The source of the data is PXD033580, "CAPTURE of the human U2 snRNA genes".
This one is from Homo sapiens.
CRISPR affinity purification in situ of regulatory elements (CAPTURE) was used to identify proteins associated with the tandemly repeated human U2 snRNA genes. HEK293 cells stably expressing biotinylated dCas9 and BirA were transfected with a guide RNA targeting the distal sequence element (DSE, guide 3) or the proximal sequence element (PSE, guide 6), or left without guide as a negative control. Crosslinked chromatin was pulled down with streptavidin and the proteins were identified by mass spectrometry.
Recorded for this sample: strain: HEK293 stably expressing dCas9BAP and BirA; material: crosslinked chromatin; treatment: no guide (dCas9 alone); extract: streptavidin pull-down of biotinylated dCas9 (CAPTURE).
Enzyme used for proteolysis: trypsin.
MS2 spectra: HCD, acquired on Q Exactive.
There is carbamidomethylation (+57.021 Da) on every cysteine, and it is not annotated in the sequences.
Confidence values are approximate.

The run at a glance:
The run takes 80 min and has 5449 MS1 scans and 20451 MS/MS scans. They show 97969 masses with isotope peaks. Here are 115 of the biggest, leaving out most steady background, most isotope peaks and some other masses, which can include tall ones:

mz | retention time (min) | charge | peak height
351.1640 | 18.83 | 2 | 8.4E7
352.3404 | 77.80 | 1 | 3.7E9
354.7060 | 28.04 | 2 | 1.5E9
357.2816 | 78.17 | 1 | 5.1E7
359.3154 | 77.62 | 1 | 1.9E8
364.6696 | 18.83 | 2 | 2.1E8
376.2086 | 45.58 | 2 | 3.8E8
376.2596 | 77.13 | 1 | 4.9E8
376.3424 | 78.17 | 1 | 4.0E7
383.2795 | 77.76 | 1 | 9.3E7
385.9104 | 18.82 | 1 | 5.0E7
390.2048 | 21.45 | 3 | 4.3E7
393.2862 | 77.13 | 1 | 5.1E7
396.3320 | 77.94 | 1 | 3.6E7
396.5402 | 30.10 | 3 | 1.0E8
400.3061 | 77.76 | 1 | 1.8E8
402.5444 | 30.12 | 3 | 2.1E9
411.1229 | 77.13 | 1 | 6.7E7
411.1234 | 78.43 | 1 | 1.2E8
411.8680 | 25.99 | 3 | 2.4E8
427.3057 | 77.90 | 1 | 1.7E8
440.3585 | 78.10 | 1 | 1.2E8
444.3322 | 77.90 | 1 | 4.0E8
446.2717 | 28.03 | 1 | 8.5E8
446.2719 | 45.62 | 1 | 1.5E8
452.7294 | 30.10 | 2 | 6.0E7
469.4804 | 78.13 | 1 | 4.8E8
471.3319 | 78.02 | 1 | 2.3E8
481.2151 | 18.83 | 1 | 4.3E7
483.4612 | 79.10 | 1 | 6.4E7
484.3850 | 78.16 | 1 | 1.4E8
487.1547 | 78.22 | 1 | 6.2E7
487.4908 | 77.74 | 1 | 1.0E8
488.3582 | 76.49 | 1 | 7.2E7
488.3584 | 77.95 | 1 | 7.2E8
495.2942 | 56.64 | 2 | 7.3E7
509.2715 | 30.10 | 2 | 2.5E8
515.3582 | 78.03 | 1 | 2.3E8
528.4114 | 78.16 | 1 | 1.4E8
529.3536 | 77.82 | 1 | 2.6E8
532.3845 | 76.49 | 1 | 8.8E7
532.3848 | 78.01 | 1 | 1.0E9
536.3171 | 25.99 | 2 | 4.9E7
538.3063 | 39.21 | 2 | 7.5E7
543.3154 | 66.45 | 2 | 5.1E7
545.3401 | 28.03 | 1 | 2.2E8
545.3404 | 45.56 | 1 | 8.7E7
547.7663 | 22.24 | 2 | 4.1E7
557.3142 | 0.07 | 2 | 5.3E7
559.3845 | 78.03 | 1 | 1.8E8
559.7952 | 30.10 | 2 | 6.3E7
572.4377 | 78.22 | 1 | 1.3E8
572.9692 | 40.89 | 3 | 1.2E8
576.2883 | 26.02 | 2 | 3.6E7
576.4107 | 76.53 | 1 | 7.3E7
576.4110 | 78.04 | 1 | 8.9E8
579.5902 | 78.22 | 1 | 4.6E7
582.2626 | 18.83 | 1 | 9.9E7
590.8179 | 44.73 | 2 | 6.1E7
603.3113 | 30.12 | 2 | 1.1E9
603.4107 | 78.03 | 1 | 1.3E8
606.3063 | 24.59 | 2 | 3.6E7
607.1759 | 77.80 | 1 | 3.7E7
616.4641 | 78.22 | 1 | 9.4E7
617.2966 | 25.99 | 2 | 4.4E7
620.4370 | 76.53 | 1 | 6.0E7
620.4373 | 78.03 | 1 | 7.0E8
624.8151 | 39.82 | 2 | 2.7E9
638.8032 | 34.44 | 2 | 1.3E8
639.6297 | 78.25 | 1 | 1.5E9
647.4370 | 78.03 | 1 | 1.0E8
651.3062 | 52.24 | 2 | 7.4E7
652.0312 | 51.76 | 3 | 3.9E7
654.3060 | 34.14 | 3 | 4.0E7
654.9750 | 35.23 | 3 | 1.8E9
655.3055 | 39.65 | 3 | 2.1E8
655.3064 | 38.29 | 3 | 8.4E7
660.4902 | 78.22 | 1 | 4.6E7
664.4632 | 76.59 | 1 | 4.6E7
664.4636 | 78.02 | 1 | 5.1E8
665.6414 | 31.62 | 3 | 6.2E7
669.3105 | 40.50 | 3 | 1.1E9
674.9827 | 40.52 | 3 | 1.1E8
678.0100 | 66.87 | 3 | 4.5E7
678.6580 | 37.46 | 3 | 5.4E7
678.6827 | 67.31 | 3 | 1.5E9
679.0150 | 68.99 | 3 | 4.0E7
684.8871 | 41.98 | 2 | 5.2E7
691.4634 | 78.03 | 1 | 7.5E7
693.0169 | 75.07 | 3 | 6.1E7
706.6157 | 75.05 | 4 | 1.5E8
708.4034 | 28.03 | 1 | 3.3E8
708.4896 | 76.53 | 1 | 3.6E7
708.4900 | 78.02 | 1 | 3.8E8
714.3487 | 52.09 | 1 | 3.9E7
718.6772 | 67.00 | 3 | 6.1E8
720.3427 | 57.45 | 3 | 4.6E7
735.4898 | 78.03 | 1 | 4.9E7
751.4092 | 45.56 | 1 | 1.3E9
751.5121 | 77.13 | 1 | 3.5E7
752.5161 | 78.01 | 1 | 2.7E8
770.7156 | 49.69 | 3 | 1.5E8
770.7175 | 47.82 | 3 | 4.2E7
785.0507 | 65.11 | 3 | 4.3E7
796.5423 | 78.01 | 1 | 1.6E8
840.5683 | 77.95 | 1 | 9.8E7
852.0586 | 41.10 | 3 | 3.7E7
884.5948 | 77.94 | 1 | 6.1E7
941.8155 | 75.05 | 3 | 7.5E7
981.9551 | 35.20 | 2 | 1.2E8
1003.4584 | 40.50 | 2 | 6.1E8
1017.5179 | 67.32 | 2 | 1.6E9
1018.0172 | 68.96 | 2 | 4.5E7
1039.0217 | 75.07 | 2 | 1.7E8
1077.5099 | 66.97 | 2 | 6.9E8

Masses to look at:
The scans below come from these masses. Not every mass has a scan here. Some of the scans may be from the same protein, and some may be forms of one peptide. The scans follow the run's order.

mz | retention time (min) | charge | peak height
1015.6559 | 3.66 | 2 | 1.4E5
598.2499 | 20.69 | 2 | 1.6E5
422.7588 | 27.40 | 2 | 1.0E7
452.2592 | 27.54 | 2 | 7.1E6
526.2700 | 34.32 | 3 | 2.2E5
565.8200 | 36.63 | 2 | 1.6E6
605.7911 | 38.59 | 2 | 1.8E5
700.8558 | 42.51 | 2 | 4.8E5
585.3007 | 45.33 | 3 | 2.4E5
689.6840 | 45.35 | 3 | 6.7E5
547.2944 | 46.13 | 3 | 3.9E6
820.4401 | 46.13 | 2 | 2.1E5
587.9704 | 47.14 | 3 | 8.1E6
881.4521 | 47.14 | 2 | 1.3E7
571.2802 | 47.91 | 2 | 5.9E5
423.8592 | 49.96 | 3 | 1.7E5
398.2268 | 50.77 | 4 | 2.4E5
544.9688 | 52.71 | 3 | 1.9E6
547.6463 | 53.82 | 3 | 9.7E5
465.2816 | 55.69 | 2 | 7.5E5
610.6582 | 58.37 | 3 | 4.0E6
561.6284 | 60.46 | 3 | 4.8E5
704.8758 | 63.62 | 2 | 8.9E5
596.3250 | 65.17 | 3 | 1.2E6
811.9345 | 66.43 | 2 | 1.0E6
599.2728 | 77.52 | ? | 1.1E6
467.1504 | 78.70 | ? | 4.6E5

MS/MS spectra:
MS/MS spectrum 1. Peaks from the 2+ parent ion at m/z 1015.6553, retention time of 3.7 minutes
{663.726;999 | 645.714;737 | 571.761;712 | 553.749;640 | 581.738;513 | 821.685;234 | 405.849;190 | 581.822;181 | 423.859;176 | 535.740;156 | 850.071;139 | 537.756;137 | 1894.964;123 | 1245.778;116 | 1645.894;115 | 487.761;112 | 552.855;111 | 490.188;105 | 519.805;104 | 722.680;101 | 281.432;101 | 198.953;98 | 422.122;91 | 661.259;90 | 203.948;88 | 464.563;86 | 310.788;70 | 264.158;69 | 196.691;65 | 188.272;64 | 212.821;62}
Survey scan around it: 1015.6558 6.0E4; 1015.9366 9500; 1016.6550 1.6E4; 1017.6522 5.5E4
Labelled peaks: -
Putative peptide: no reliable match

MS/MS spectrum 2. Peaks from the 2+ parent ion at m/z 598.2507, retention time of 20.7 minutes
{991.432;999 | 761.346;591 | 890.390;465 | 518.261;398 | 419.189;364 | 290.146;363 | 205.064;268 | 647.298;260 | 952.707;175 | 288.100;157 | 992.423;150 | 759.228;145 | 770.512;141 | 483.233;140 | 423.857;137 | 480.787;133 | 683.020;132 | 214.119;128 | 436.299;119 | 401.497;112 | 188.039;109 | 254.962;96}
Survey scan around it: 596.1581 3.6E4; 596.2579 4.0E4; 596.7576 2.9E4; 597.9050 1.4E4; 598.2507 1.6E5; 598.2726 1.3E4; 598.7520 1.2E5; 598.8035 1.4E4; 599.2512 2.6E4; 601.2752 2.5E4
Labelled peaks: y8 at 991.432, y6 at 761.346, y7 at 890.390, y4 at 518.261, y3 at 419.189, y2 at 290.146, b2 at 205.064, y5 at 647.298, b3-18 at 288.100
Putative peptide: GM[Oxidation]TENEVEDR (prob. 0.99)
Source protein: Cullin-2 (CUL2, Q13617)

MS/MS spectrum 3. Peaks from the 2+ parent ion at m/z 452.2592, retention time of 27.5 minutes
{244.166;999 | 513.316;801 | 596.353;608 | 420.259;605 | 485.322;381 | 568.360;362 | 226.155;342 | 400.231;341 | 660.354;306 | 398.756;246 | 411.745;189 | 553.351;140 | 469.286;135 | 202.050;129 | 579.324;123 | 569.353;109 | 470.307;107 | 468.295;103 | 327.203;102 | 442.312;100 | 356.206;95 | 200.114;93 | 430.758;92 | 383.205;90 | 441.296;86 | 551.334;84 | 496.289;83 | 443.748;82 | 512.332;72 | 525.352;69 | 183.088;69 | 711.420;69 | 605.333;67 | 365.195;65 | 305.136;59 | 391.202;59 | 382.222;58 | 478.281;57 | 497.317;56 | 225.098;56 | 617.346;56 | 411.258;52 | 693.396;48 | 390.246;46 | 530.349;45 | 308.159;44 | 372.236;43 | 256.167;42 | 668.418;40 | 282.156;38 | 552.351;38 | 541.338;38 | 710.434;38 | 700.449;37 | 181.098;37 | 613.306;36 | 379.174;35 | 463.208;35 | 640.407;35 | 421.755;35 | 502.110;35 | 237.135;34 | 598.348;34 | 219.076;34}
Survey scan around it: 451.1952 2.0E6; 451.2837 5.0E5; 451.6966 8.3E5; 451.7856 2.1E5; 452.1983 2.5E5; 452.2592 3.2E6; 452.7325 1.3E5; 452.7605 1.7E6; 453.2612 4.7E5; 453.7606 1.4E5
Labelled peaks: y2 at 244.166, b4 at 513.316, b5-64 at 596.353, prec-64^2 at 420.259, a4 at 485.322, y2-18 at 226.155, b3 at 400.231, b5 at 660.354, y3-64 at 327.203, b1 at 200.114, b3-17 at 383.205, b4-17 at 496.289, prec-17^2 at 443.748, y5 at 605.333, y3 at 391.202, b3-18 at 382.222, a3 at 372.236, b2-17 at 282.156, y5-64 at 541.338, y6-64 at 640.407
Putative peptide: [Carbamyl]-RVTIM[Oxidation]PK (prob. 0.90)
Source protein: Histone H3.1 (H3C1, P68431) (or a close relative)

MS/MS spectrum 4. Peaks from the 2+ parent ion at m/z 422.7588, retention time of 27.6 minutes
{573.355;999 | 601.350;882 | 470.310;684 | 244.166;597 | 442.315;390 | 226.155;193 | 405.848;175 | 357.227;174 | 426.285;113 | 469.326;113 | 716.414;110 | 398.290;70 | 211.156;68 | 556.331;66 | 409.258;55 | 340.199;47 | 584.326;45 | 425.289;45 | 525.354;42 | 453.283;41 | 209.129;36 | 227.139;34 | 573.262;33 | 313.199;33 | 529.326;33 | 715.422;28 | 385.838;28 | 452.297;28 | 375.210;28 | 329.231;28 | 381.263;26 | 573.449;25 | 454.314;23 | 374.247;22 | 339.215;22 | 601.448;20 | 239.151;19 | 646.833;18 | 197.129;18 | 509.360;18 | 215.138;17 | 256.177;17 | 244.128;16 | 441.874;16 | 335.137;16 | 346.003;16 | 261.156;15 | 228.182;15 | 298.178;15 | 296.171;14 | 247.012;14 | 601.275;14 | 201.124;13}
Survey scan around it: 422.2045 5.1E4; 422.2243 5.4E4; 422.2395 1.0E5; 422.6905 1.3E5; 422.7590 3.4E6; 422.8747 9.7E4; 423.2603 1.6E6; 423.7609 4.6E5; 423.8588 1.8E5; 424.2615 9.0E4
Labelled peaks: a5 at 573.355, b5 at 601.350, b4 at 470.310, y2 at 244.166, a4 at 442.315, y2-18 at 226.155, b3 at 357.227, b3-17 at 340.199, b5-17 at 584.326, b4-17 at 453.283, y2-17 at 227.139, b4-18 at 452.297, y3 at 375.210, a3 at 329.231, b3-18 at 339.215, b2-17 at 239.151, internal TI-18 at 197.129, internal TI at 215.138, b2 at 256.177, a2 at 228.182, internal VT at 201.124
Putative peptide: RVTIMPK (prob. 0.98)
Source protein: Histone H3.1 (H3C1, P68431) (or a close relative)

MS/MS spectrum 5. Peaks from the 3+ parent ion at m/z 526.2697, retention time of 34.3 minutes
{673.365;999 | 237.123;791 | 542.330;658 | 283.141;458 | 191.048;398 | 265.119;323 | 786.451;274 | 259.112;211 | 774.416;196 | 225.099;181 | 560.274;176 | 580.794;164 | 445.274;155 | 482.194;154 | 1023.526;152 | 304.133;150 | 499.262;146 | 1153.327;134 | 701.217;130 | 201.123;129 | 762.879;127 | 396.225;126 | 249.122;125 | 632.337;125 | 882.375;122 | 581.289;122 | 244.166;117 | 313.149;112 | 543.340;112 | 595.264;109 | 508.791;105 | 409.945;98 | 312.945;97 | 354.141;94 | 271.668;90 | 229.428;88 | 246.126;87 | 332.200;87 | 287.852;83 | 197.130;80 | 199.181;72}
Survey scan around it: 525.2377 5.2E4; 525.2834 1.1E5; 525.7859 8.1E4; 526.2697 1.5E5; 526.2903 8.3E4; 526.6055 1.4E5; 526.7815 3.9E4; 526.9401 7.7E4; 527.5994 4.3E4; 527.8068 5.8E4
Labelled peaks: y5 at 542.330, internal PGQ at 283.141, b1 at 191.048, y10^2 at 580.794, y4 at 445.274, y9 at 1023.526, b2 at 304.133, internal PGQL at 396.225, internal HSE at 354.141, y5^2 at 271.668
Putative peptide: [Carbamyl]-M[Oxidation]LLHSEQHPGQLK (prob. 0.90)
Source protein: Pyrroline-5-carboxylate reductase 1, mitochondrial (PYCR1, P32322)

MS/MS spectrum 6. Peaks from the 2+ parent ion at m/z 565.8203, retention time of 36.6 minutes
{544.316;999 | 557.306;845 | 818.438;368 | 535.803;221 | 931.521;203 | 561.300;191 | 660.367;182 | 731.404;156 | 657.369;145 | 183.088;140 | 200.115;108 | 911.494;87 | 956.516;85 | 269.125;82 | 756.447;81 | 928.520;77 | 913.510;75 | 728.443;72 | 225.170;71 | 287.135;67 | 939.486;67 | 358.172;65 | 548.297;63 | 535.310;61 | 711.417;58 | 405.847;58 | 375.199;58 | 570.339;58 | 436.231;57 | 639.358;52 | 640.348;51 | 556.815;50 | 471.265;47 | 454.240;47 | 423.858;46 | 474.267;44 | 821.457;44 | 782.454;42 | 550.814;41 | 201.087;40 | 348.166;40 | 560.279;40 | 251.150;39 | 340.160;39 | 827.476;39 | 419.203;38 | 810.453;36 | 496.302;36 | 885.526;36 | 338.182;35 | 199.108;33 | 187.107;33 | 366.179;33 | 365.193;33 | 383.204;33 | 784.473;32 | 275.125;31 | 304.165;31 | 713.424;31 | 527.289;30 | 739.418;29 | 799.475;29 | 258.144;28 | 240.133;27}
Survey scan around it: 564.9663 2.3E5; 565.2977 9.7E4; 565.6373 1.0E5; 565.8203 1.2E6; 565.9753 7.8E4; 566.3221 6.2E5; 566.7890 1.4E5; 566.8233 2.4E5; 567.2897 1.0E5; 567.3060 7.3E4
Labelled peaks: prec-17^2 at 557.306, y8 at 818.438, y9 at 931.521, y5 at 561.300, y6 at 660.367, y7 at 731.404, b6 at 657.369, b1 at 200.115, b9 at 956.516, a9 at 928.520, y9-18 at 913.510, y2-17 at 287.135, b9-17 at 939.486, y3-17 at 358.172, y3 at 375.199, b5 at 570.339, b6-18 at 639.358, b6-17 at 640.348, prec-18^2 at 556.815, b4 at 471.265, b4-17 at 454.240, y4 at 474.267, internal AE at 201.087, b8 at 827.476, b8-17 at 810.453, internal VS at 187.107, b3-17 at 383.204, y2 at 304.165, b7-17 at 739.418, a8 at 799.475, internal SAV at 258.144, internal SAV-18 at 240.133
Putative peptide: [Carbamyl]-RISAVSVAER (prob. 0.90)
Source protein: ATP-dependent RNA helicase A (DHX9, Q08211)

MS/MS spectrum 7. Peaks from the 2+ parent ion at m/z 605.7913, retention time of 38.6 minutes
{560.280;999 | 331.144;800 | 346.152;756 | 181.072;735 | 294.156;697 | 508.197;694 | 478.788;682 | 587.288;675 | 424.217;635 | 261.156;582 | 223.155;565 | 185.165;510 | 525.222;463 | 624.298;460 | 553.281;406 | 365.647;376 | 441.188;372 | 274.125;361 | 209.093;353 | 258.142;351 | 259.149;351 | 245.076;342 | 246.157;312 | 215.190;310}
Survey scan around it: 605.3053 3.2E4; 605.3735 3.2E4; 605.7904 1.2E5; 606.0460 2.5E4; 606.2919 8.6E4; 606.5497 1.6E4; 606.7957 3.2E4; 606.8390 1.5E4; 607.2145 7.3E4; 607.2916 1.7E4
Labelled peaks: internal CAV at 331.144, b1 at 181.072, b2 at 294.156, y4 at 587.288, y3 at 424.217, y2 at 261.156, b4 at 525.222, b5 at 624.298
Putative peptide: [Carbamyl]-HLCAVYYNK (prob. 0.85)
Source protein: Phenylalanine--tRNA ligase beta subunit (FARSB, Q9NSD9)

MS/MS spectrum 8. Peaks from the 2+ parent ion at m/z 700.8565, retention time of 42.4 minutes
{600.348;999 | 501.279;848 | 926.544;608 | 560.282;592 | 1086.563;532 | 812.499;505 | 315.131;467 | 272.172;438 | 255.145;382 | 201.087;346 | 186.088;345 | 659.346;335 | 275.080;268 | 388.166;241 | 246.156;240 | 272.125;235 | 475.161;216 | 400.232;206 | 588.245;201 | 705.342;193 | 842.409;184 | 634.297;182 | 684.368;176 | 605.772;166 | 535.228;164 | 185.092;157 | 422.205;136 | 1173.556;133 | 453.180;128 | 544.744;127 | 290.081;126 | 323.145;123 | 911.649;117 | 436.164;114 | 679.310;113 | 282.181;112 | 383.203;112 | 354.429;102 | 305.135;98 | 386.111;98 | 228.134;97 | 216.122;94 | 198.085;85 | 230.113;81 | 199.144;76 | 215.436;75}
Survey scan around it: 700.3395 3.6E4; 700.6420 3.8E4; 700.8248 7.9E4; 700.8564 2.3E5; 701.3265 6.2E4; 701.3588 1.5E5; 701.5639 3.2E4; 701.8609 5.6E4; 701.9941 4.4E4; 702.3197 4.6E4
Labelled peaks: y5 at 600.348, y4 at 501.279, y8 at 926.544, y7 at 812.499, b3 at 315.131, y2 at 272.172, y2-17 at 255.145, internal AE at 201.087, b2 at 186.088, internal CN at 275.080, internal CNI at 388.166, b4 at 475.161, y3 at 400.232, internal EC at 290.081, y3-17 at 383.203, internal NI at 228.134, internal TQ at 230.113, internal VV at 199.144
Putative peptide: [Carbamyl]-AAECNIVVTQPR (prob. 0.90)
Source protein: ATP-dependent RNA helicase A (DHX9, Q08211)

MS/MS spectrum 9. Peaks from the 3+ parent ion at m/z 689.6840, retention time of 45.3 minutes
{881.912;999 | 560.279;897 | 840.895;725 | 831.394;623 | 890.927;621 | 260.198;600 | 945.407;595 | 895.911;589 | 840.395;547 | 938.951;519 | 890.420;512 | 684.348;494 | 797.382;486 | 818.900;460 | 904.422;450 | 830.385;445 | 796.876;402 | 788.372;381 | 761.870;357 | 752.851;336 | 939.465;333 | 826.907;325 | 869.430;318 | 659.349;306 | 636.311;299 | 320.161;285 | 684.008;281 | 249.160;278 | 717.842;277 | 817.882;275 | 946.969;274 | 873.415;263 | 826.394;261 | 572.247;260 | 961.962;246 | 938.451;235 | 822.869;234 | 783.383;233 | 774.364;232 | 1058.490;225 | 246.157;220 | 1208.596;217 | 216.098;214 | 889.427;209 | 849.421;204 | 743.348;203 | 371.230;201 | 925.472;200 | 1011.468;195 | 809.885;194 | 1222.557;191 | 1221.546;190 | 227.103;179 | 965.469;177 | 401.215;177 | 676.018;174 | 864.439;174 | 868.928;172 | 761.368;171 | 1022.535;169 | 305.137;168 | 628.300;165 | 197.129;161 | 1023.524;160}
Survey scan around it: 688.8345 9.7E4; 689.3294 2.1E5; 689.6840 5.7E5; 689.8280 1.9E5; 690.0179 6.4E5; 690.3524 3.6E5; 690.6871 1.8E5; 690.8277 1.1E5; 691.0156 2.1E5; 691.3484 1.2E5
Labelled peaks: b14^2 M+1 at 840.895, b14-18^2 at 831.394, y2 at 260.198, b15-17^2 at 895.911, b14^2 at 840.395, prec-17^3 M+1 at 684.348, b13^2 M+1 at 797.382, b15^2 at 904.422, b13^2 at 796.876, b13-17^2 at 788.372, b12-17^2 at 752.851, y15-17^2 M+1 at 869.430, b10^2 at 636.311, prec-17^3 at 684.008, b11^2 at 717.842, y16-17^2 at 946.969, b4 at 572.247, b7 at 889.427, y3-17 at 371.230, y8 at 925.472, y15-17^2 at 868.928, b12^2 at 761.368, y9 at 1022.535
Putative peptide: [Carbamyl]-NREELGFRPEYSASQLK (prob. 0.60)
Source protein: Poly [ADP-ribose] polymerase 1 (PARP1, P09874), if the peptide is right

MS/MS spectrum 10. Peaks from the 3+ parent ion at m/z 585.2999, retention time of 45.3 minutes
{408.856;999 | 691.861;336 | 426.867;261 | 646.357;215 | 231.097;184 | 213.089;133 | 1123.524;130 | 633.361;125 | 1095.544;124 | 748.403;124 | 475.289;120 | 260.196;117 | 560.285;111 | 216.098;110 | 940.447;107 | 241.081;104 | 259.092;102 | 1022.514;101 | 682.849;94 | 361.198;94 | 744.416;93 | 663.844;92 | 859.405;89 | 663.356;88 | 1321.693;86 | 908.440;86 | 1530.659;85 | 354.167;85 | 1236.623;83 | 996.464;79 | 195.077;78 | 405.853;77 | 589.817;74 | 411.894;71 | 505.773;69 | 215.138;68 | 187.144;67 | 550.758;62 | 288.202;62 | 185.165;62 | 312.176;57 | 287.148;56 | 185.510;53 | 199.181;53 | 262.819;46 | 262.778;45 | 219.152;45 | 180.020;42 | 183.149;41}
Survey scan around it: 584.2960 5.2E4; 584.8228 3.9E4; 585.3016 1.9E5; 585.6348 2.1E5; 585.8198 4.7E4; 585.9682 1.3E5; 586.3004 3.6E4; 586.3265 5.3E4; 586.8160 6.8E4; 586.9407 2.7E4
Labelled peaks: y12^2 at 691.861, a2 at 231.097, y6 at 633.361, y13^2 at 748.403, y4 at 475.289, y2 at 260.196, b8-18 at 940.447, b2-18 at 241.081, b2 at 259.092, y9 at 1022.514, y12-18^2 at 682.849, internal GFR at 361.198, y11^2 at 663.356, y8-17 at 908.440, b3-18 at 354.167, y10^2 at 589.817
Putative peptide: EELGFRPEYSASQLK (prob. 0.99)
Source protein: Poly [ADP-ribose] polymerase 1 (PARP1, P09874)

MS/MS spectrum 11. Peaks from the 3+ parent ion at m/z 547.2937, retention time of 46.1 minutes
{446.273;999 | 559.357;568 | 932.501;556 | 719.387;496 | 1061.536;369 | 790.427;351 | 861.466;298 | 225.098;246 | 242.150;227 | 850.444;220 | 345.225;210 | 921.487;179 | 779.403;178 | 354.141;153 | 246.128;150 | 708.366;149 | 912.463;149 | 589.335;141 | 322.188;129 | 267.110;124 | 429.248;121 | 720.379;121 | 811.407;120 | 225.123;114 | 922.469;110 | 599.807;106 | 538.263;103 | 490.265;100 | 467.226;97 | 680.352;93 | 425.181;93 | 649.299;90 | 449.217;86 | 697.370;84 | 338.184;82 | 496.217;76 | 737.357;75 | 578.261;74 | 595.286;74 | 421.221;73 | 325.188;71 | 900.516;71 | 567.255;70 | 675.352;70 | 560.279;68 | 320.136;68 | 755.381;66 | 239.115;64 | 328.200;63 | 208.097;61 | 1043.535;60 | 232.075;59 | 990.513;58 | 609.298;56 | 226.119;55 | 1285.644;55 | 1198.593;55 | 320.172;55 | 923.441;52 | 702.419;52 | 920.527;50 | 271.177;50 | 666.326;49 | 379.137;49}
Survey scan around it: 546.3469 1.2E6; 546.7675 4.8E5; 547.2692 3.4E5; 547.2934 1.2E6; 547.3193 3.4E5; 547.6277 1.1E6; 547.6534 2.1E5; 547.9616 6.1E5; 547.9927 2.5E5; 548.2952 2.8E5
Labelled peaks: y4 at 446.273, y5 at 559.357, y9 at 932.501, y6 at 719.387, y10 at 1061.536, y7 at 790.427, y8 at 861.466, internal SH at 225.098, b2 at 242.150, b8 at 850.444, y3 at 345.225, b9 at 921.487, b7 at 779.403, internal SHE at 354.141, b6 at 708.366, internal HE at 267.110, y4-17 at 429.248, b2-17 at 225.123, y11^2 at 599.807, internal ISHE at 467.226, internal SHEA at 425.181, internal ISH at 338.184, y14-17^2 at 755.381, internal HE-28 at 239.115, y3-17 at 328.200, y10-18 at 1043.535, internal AC at 232.075, y12 at 1285.644, y11 at 1198.593, internal ISH-18 at 320.172, y2-17 at 271.177
Putative peptide: LQISHEAAACITGLR (prob. 0.99)
Source protein: ATP-dependent RNA helicase A (DHX9, Q08211)
Probable second peptide in the scan: KVPQVSTPTLVEVSR/3 at m/z 547.32, with y4 at 490.265, y5 at 589.335, y6 at 702.419, y8 at 900.516

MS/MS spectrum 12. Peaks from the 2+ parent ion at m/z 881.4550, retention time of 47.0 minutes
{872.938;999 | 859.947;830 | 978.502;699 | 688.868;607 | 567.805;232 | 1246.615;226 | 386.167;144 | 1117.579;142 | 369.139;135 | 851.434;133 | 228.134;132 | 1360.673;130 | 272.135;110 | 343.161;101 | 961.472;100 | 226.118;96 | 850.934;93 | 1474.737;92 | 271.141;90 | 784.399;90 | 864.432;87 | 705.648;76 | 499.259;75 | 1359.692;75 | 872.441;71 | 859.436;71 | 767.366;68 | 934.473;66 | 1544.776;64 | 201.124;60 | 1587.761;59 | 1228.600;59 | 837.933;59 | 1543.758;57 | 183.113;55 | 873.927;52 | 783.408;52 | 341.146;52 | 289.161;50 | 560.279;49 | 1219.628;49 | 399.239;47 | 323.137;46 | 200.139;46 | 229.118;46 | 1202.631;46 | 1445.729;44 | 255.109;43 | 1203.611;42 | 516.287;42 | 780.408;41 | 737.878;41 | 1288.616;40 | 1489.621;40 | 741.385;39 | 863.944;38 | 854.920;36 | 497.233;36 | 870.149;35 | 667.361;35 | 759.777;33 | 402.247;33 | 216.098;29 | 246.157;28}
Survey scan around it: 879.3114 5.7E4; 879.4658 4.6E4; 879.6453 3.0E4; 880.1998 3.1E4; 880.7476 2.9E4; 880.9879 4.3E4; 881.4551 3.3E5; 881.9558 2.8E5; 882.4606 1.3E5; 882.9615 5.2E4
Labelled peaks: prec-17^2 at 872.938, y8 at 978.502, y11^2 at 688.868, y9^2 at 567.805, b10 at 1246.615, b3 at 386.167, y9-17 at 1117.579, b3-17 at 369.139, internal NL at 228.134, b11 at 1360.673, y2-17 at 272.135, y8-17 at 961.472, y12-17 at 1474.737, b2 at 271.141, b6 at 784.399, b7-17 at 864.432, b4 at 499.259, y11-17 at 1359.692, prec-18^2 at 872.441, b6-17 at 767.366, internal LD-28 at 201.124, b13 at 1587.761, b10-18 at 1228.600, y2 at 289.161, internal IER at 399.239, internal NL-28 at 200.139, internal LD at 229.118, y4 at 516.287, y6 at 780.408, y12-17^2 at 737.878, y3 at 402.247, internal TN at 216.098
Putative peptide: [Carbamyl]-NLDIERPTYTNLNR (prob. 0.85)
Source protein: Tubulin alpha-1A chain (TUBA1A, Q71U36) (or a close relative)

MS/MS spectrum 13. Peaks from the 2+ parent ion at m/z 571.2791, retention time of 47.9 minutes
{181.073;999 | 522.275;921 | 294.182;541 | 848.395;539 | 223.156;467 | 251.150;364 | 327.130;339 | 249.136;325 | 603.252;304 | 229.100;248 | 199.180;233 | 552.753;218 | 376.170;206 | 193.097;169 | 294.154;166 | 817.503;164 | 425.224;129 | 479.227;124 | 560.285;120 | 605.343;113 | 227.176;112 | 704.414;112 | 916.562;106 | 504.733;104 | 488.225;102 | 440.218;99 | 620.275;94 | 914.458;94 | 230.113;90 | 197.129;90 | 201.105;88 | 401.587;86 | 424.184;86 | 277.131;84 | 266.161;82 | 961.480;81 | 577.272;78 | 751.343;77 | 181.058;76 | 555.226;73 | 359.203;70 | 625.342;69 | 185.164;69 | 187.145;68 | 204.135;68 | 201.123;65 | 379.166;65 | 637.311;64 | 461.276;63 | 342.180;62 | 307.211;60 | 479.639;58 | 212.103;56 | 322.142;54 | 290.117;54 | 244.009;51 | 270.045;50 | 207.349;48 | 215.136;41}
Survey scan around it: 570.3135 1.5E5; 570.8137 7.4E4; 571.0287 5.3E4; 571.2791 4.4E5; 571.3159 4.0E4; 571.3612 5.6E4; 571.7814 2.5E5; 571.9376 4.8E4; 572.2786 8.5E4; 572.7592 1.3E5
Labelled peaks: b1 at 181.073, y4 at 522.275, y2 at 294.182, y7 at 848.395, internal PND at 327.130, b5-17 at 603.252, internal PM at 229.100, y6^2 at 376.170, b2 at 294.154, y3 at 425.224, b4-17 at 488.225, b5 at 620.275, internal PM-28 at 201.105, internal PNDP at 424.184, a2 at 266.161, y8 at 961.480, y6 at 751.343, internal PNDPM at 555.226, y5 at 637.311, internal PN at 212.103
Putative peptide: [Carbamyl]-HLPNDPMFK (prob. 0.90)
Source protein: Citrate synthase, mitochondrial (CS, O75390)

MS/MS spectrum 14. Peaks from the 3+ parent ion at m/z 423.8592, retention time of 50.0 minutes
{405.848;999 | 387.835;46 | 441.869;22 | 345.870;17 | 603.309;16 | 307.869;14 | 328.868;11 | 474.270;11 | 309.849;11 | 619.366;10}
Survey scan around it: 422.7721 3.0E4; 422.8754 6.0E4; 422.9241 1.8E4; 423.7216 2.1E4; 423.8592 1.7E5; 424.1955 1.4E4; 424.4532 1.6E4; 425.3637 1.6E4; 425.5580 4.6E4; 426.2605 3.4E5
Labelled peaks: y5 at 603.309, y4 at 474.270
Putative peptide: M[Oxidation]DRM[Oxidation]TEDALR (prob. 0.60)
Source protein: Transcriptional repressor p66-beta (GATAD2B, Q8WXI9), if the peptide is right

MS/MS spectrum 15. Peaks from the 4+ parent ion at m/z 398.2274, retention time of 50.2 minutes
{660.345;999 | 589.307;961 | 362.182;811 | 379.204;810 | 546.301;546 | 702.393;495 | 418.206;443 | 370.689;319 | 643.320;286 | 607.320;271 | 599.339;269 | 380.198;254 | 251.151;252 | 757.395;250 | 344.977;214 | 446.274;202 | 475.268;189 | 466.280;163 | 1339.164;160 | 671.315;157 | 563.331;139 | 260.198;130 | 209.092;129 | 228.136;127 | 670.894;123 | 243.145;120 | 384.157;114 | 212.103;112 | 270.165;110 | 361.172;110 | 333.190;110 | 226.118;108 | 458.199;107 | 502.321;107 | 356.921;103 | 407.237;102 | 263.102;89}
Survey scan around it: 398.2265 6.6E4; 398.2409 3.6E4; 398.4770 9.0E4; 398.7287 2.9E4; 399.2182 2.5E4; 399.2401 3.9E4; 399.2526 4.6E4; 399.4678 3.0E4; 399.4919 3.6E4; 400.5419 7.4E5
Labelled peaks: y5 at 660.345, b5-18 at 589.307, b3-18 at 362.182, y6^2 at 379.204, y4 at 546.301, b6-18 at 702.393, y3 at 418.206, y6-17^2 at 370.689, y5-17 at 643.320, b5 at 607.320, b3 at 380.198, internal LH at 251.151, y6 at 757.395, b4-18 at 475.268, internal IN at 228.136, internal NK at 243.145, internal PN at 212.103
Putative peptide: ELHINLIPNKQDR (prob. 0.99)
Source protein: Heat shock protein HSP 90-alpha (HSP90AA1, P07900)

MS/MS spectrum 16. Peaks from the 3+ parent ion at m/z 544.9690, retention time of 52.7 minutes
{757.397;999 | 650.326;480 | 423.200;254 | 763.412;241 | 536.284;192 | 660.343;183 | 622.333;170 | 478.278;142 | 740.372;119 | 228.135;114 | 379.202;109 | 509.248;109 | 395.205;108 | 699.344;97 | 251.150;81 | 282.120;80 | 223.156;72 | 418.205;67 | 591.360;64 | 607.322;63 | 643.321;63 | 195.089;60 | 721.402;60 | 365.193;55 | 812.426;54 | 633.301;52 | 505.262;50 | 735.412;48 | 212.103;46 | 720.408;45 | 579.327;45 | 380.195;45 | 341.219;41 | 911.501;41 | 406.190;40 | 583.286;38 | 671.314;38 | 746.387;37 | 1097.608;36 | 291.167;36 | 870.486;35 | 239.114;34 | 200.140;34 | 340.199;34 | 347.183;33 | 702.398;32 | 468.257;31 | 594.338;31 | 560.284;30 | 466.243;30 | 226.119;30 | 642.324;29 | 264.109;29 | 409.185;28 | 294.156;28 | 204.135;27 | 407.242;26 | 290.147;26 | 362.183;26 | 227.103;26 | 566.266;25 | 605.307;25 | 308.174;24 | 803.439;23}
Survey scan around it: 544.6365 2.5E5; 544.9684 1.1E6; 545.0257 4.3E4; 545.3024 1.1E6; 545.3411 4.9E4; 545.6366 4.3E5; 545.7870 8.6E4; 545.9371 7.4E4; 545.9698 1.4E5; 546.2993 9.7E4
Against scan 15, this peptide measures about 43.00 Da heavier. Recurring here: scan 15's y3, y5, y6 and y6^2. Shifted by that mass: scan 15's b3 to 423.200, b5 to 650.326.
Labelled peaks: y6 at 757.397, b5 at 650.326, b3 at 423.200, b6 at 763.412, b4 at 536.284, y5 at 660.343, a5 at 622.333, internal LHIN at 478.278, y6-17 at 740.372, internal IN at 228.135, y6^2 at 379.202, a3 at 395.205, internal LH at 251.150, internal LH-28 at 223.156, y3 at 418.205, y5-17 at 643.321, internal HIN at 365.193, b5-17 at 633.301, a6 at 735.412, b3^2 at 212.103, internal INL at 341.219, internal PNKQD at 583.286, b6-17 at 746.387, y9 at 1097.608, y7 at 870.486, internal IN-28 at 200.140, internal PNK at 340.199, internal PNKQ at 468.257, y2 at 290.147
Putative peptide: [Carbamyl]-ELHINLIPNKQDR (prob. 0.90)
Source protein: Heat shock protein HSP 90-alpha (HSP90AA1, P07900)

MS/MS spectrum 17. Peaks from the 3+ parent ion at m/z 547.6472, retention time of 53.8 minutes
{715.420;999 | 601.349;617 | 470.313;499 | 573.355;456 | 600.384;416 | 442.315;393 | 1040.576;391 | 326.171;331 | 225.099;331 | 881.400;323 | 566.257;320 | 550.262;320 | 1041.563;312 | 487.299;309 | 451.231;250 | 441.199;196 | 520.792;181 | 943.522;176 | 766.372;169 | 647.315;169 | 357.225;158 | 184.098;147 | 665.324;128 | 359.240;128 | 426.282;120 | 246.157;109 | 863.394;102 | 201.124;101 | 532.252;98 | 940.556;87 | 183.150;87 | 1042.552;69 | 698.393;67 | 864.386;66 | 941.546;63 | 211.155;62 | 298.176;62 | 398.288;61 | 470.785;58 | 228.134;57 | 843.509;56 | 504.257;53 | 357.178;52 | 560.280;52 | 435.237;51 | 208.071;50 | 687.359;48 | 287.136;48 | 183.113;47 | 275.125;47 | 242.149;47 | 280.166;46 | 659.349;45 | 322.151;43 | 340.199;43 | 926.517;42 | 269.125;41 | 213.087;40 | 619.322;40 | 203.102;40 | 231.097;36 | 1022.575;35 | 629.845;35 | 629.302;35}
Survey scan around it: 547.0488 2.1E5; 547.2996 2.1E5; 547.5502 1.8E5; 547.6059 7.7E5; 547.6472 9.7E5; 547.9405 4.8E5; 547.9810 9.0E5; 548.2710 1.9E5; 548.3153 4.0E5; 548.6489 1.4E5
Relative to scan 4, this peptide measures about 796.42 Da heavier. Shared peaks include that scan's b3, b4 and b5. Shifted by that mass: scan 4's y2 to 1040.576 (y8 here).
Labelled peaks: b5 at 601.349, b4 at 470.313, a5 at 573.355, y5 at 600.384, a4 at 442.315, y8 at 1040.576, internal PK[Succinyl] at 326.171, y4 at 487.299, internal PK[Succinyl]D at 441.199, y8^2 at 520.792, y7 at 943.522, b3 at 357.225, y3 at 359.240, y2 at 246.157, internal VT at 201.124, internal PK[Succinyl]-28 at 298.176, internal DIQ at 357.178, internal VT-18 at 183.113, internal IQ at 242.149, b3-17 at 340.199, b7 at 926.517
Putative peptide: RVTIMPK[Succinyl]DIQLAR (prob. 0.85)
Source protein: Histone H3.1 (H3C1, P68431) (or a close relative)

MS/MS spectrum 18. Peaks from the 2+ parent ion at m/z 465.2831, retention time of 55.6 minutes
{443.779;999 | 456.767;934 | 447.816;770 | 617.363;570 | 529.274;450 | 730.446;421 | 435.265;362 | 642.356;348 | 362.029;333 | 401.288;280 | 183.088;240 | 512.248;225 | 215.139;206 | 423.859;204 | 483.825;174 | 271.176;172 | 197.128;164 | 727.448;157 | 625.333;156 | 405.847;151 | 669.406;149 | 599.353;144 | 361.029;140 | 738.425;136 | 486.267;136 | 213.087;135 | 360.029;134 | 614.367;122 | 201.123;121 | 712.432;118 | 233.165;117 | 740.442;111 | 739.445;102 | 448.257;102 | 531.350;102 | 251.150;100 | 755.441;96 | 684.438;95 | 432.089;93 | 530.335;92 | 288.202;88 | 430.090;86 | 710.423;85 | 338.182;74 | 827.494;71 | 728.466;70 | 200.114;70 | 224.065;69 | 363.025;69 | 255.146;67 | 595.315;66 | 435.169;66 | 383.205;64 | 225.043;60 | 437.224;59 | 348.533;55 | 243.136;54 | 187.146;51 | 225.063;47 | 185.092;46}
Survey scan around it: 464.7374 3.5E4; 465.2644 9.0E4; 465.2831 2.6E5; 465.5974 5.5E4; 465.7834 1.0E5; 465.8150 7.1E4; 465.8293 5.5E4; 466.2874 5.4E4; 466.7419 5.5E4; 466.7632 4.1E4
Labelled peaks: prec-17^2 at 456.767, y5 at 617.363, b4 at 529.274, y6 at 730.446, b5 at 642.356, y3 at 401.288, b4-17 at 512.248, y2-17 at 271.176, a6 at 727.448, b5-17 at 625.333, y5-18 at 599.353, a5 at 614.367, y6-18 at 712.432, b6 at 755.441, y4 at 530.335, y2 at 288.202, b1 at 200.114, b3-17 at 383.205
Putative peptide: [Carbamyl]-RLSELLR (prob. 0.90)
Source protein: Heat shock protein HSP 90-beta (HSP90AB1, P08238) (or a close relative)

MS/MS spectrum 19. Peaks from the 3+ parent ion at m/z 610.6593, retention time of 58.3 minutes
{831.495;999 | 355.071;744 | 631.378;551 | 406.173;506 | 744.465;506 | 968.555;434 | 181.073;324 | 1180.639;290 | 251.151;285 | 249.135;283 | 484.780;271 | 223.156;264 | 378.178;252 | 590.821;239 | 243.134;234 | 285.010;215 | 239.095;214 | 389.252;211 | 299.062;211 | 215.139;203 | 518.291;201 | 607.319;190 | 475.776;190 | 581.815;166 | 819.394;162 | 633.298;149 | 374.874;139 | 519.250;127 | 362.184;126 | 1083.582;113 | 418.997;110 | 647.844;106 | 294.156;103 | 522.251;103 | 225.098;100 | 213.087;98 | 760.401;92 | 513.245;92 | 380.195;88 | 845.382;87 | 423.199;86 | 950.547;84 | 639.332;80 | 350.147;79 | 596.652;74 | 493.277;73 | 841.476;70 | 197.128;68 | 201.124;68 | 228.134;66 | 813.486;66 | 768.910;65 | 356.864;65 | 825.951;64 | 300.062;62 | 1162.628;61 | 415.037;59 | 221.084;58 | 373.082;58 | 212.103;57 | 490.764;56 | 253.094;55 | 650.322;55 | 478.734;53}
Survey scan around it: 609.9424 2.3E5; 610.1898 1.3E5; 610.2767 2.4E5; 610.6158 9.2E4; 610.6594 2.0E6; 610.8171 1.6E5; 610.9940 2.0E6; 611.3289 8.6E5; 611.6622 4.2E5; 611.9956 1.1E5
Labelled peaks: y7 at 831.495, y5 at 631.378, y6 at 744.465, y8 at 968.555, b1 at 181.073, y10 at 1180.639, y8^2 at 484.780, y10^2 at 590.821, internal LE at 243.134, y3 at 389.252, internal TL at 215.139, y4 at 518.291, y8-18^2 at 475.776, y10-18^2 at 581.815, b5-17 at 633.298, y9 at 1083.582, y11^2 at 647.844, b2 at 294.156, internal HS at 225.098, internal PD at 213.087, y13-17^2 at 760.401, b7-17 at 845.382, b3 at 423.199, y8-18 at 950.547, y11-17^2 at 639.332, internal PDH at 350.147, internal TL-18 at 197.128, internal SI at 201.124, internal IN at 228.134, y7-18 at 813.486, y13^2 at 768.910, y10-18 at 1162.628, b3^2 at 212.103, internal DH at 253.094, b5 at 650.322
Putative peptide: [Carbamyl]-HLEINPDHSIIETLR (prob. 0.80)
Source protein: Heat shock protein HSP 90-alpha (HSP90AA1, P07900), if the peptide is right

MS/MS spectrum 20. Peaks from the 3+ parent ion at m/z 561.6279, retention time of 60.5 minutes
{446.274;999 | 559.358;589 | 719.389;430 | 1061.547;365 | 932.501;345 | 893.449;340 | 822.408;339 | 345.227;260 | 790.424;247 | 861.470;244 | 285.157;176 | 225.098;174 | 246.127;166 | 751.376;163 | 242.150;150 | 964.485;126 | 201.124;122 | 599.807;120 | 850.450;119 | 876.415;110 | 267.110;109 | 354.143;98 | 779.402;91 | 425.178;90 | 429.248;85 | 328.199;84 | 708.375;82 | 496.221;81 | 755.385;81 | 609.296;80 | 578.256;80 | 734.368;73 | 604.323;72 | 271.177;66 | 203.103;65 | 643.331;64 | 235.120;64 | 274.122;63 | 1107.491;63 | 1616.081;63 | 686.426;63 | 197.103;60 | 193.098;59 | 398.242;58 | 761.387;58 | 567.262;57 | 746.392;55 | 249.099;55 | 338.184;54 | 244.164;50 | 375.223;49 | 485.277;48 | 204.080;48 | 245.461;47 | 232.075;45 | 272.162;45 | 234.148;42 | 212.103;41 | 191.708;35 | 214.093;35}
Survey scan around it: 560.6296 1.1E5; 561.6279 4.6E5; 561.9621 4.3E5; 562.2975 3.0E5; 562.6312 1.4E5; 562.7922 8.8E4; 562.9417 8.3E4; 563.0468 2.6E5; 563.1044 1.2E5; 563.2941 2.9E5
Relative to scan 11, the neutral mass is about 43.00 Da heavier. The peaks in common include scan 11's y4, y5, y6, y7, y8, y9, y10 and y11^2. Shifted by that mass: that scan's b2 to 285.157, b6 to 751.376, b7 to 822.408, b8 to 893.449, b9 to 964.485.
Labelled peaks: y4 at 446.274, y5 at 559.358, y6 at 719.389, y10 at 1061.547, y9 at 932.501, b8 at 893.449, b7 at 822.408, y3 at 345.227, y7 at 790.424, y8 at 861.470, b2 at 285.157, internal SH at 225.098, internal CI-28 at 246.127, b6 at 751.376, internal QI at 242.150, b9 at 964.485, internal IS at 201.124, y11^2 at 599.807, b8-17 at 876.415, internal HE at 267.110, internal SHE at 354.143, internal SHEA at 425.178, y4-17 at 429.248, y3-17 at 328.199, y14-17^2 at 755.385, b5-18 at 604.323, y2-17 at 271.177, y12^2 at 643.331, internal CI at 274.122, b10-17 at 1107.491, internal SH-28 at 197.103, b3 at 398.242, internal HE-18 at 249.099, internal ISH at 338.184, b4 at 485.277, internal AC-28 at 204.080, internal AC at 232.075, internal ITG at 272.162
Putative peptide: [Carbamyl]-LQISHEAAACITGLR (prob. 0.80)
Source protein: ATP-dependent RNA helicase A (DHX9, Q08211), if the peptide is right

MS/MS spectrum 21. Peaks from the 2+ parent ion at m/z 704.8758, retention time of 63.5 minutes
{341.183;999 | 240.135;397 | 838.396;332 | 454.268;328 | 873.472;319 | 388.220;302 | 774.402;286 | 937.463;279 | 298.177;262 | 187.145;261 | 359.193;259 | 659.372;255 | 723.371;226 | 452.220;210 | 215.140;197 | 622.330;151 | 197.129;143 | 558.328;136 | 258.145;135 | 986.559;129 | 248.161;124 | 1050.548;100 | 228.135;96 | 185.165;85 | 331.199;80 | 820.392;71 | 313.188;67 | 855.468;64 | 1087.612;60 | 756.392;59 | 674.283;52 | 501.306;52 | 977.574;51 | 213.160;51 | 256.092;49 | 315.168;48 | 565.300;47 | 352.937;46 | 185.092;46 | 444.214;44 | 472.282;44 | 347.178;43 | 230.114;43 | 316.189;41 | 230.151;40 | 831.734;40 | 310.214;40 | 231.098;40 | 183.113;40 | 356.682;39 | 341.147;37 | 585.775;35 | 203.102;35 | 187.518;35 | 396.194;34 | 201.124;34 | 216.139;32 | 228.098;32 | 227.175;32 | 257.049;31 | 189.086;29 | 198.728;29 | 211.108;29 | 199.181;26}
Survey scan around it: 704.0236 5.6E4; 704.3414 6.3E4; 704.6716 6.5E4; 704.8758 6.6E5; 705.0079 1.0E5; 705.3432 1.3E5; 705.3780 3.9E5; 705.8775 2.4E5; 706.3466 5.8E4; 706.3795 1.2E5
Labelled peaks: b3-18 at 341.183, b2-18 at 240.135, y8 at 838.396, b4-18 at 454.268, y9-64 at 873.472, y4-64 at 388.220, y8-64 at 774.402, y9 at 937.463, internal LT-28 at 187.145, b3 at 359.193, y7-64 at 659.372, y7 at 723.371, y4 at 452.220, internal LT at 215.140, y6 at 622.330, internal LT-18 at 197.129, y6-64 at 558.328, b2 at 258.145, y10-64 at 986.559, y2 at 248.161, y10 at 1050.548, internal GIG at 228.135, internal IV-28 at 185.165, a3 at 331.199, y8-18 at 820.392, y5-64 at 501.306, internal IV at 213.160, y5 at 565.300, b4 at 472.282, a2 at 230.151
Putative peptide: [Carbamyl]-TLTIVDTGIGM[Oxidation]TK (prob. 0.45); alternatively [Carbamyl]-TLTLVDTGIGM[Oxidation]TK (prob. 0.45)
Source protein: Heat shock protein HSP 90-beta (HSP90AB1, P08238) (or a close relative)

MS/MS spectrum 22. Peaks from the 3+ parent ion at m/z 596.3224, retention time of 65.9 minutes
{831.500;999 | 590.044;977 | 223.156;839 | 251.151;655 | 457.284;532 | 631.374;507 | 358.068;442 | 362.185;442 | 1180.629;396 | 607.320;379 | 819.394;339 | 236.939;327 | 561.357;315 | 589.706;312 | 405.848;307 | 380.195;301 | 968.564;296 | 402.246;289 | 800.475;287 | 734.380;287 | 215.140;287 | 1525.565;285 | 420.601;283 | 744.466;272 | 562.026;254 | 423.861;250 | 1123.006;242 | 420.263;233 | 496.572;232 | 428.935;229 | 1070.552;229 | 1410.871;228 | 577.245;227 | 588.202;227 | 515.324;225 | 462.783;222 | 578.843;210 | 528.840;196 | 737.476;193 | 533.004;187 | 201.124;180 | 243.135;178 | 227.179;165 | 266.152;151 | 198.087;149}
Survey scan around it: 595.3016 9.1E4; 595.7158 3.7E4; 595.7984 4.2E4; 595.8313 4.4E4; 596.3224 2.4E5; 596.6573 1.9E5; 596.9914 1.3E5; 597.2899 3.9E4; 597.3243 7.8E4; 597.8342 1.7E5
Labelled peaks: y7 at 831.500, a2 at 223.156, b2 at 251.151, y5 at 631.374, b3-18 at 362.185, y10 at 1180.629, b5 at 607.320, b7 at 819.394, b3 at 380.195, y8 at 968.564, y6 at 744.466
Putative peptide: HLEINPDHSIIETLR (prob. 0.99)
Source protein: Heat shock protein HSP 90-alpha (HSP90AA1, P07900)

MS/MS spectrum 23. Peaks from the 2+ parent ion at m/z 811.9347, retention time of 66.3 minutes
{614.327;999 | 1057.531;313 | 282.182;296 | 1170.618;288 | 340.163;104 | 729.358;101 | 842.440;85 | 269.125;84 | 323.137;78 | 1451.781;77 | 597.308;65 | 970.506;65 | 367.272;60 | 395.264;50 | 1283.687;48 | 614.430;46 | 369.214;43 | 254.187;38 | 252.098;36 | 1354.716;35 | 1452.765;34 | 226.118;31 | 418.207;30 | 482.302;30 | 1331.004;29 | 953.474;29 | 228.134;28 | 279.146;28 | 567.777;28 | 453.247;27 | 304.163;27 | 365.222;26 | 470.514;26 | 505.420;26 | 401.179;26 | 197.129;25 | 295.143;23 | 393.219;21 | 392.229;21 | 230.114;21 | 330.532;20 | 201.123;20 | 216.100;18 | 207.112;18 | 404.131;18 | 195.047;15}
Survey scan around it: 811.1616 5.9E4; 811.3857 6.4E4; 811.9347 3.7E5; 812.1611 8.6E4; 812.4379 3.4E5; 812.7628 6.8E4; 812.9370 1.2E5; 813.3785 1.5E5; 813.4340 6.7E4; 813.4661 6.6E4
Labelled peaks: y5 at 614.327, y9 at 1057.531, internal PAI at 282.182, y10 at 1170.618, b3 at 340.163, y6 at 729.358, y7 at 842.440, b2 at 269.125, b3-17 at 323.137, y13 at 1451.781, y5-17 at 597.308, y8 at 970.506, internal PAII at 395.264, y11 at 1283.687, b2-17 at 252.098, y3 at 418.207, internal PAIIS at 482.302, y8-17 at 953.474, b4 at 453.247, y2 at 304.163, y3-17 at 401.179, internal PV at 197.129, internal IS at 201.123, internal SQ at 216.100
Putative peptide: [Carbamyl]-QPAIISQLDPVNER (prob. 0.90)
Source protein: ATP-dependent RNA helicase A (DHX9, Q08211)

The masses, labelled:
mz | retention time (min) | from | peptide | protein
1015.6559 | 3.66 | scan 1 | not assigned | -
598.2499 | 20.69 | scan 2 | GM[Oxidation]TENEVEDR | CUL2
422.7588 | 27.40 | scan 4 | RVTIMPK | H3C1 (or a close relative)
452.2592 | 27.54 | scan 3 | [Carbamyl]-RVTIM[Oxidation]PK | H3C1 (or a close relative)
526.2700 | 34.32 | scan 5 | [Carbamyl]-M[Oxidation]LLHSEQHPGQLK | PYCR1
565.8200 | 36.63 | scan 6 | [Carbamyl]-RISAVSVAER | DHX9
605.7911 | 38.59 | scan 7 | [Carbamyl]-HLCAVYYNK | FARSB
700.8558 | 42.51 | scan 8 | [Carbamyl]-AAECNIVVTQPR | DHX9
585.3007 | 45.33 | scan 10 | EELGFRPEYSASQLK | PARP1
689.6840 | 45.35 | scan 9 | [Carbamyl]-NREELGFRPEYSASQLK (uncertain) | PARP1, if the peptide is right
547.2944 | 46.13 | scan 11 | LQISHEAAACITGLR | DHX9
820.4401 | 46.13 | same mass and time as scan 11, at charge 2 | LQISHEAAACITGLR | DHX9
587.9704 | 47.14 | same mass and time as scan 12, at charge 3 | [Carbamyl]-NLDIERPTYTNLNR | TUBA1A (or a close relative)
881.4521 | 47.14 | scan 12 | [Carbamyl]-NLDIERPTYTNLNR | TUBA1A (or a close relative)
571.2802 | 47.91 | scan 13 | [Carbamyl]-HLPNDPMFK | CS
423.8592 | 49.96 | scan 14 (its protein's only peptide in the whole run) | M[Oxidation]DRM[Oxidation]TEDALR (uncertain) | GATAD2B, if the peptide is right (rests on one peptide)
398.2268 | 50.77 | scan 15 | ELHINLIPNKQDR | HSP90AA1
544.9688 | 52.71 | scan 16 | [Carbamyl]-ELHINLIPNKQDR | HSP90AA1
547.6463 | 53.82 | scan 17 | RVTIMPK[Succinyl]DIQLAR | H3C1 (or a close relative)
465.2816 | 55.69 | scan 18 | [Carbamyl]-RLSELLR | HSP90AB1 (or a close relative)
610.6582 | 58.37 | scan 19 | [Carbamyl]-HLEINPDHSIIETLR (uncertain) | HSP90AA1, if the peptide is right
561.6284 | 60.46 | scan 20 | [Carbamyl]-LQISHEAAACITGLR (uncertain) | DHX9, if the peptide is right
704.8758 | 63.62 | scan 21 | [Carbamyl]-TLTIVDTGIGM[Oxidation]TK (I or L uncertain) | HSP90AB1 (or a close relative)
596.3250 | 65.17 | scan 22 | HLEINPDHSIIETLR | HSP90AA1
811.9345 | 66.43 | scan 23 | [Carbamyl]-QPAIISQLDPVNER | DHX9
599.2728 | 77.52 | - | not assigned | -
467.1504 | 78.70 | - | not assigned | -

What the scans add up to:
- Scans 3, 4 and 17: 2 peptides of Histone H3.1 (H3C1, P68431). These scans cover residues 117-129 of its 136 residues. Each could also come from a close relative.
- Scans 6, 8, 11 and 23: 4 peptides of ATP-dependent RNA helicase A (DHX9, Q08211). These scans cover residues 435-456, 1090-1104 and 1117-1130 of its 1270 residues. Scan 20 may belong here too.
- Scans 15, 16 and 22: 2 peptides of Heat shock protein HSP 90-alpha (HSP90AA1, P07900). These scans cover residues 75-87 and 633-647 of its 732 residues. Scan 19 may belong here too.
- Scans 18 and 21: 2 peptides of Heat shock protein HSP 90-beta (HSP90AB1, P08238). These scans cover residues 83-95 and 450-456 of its 724 residues. Each could also come from a close relative.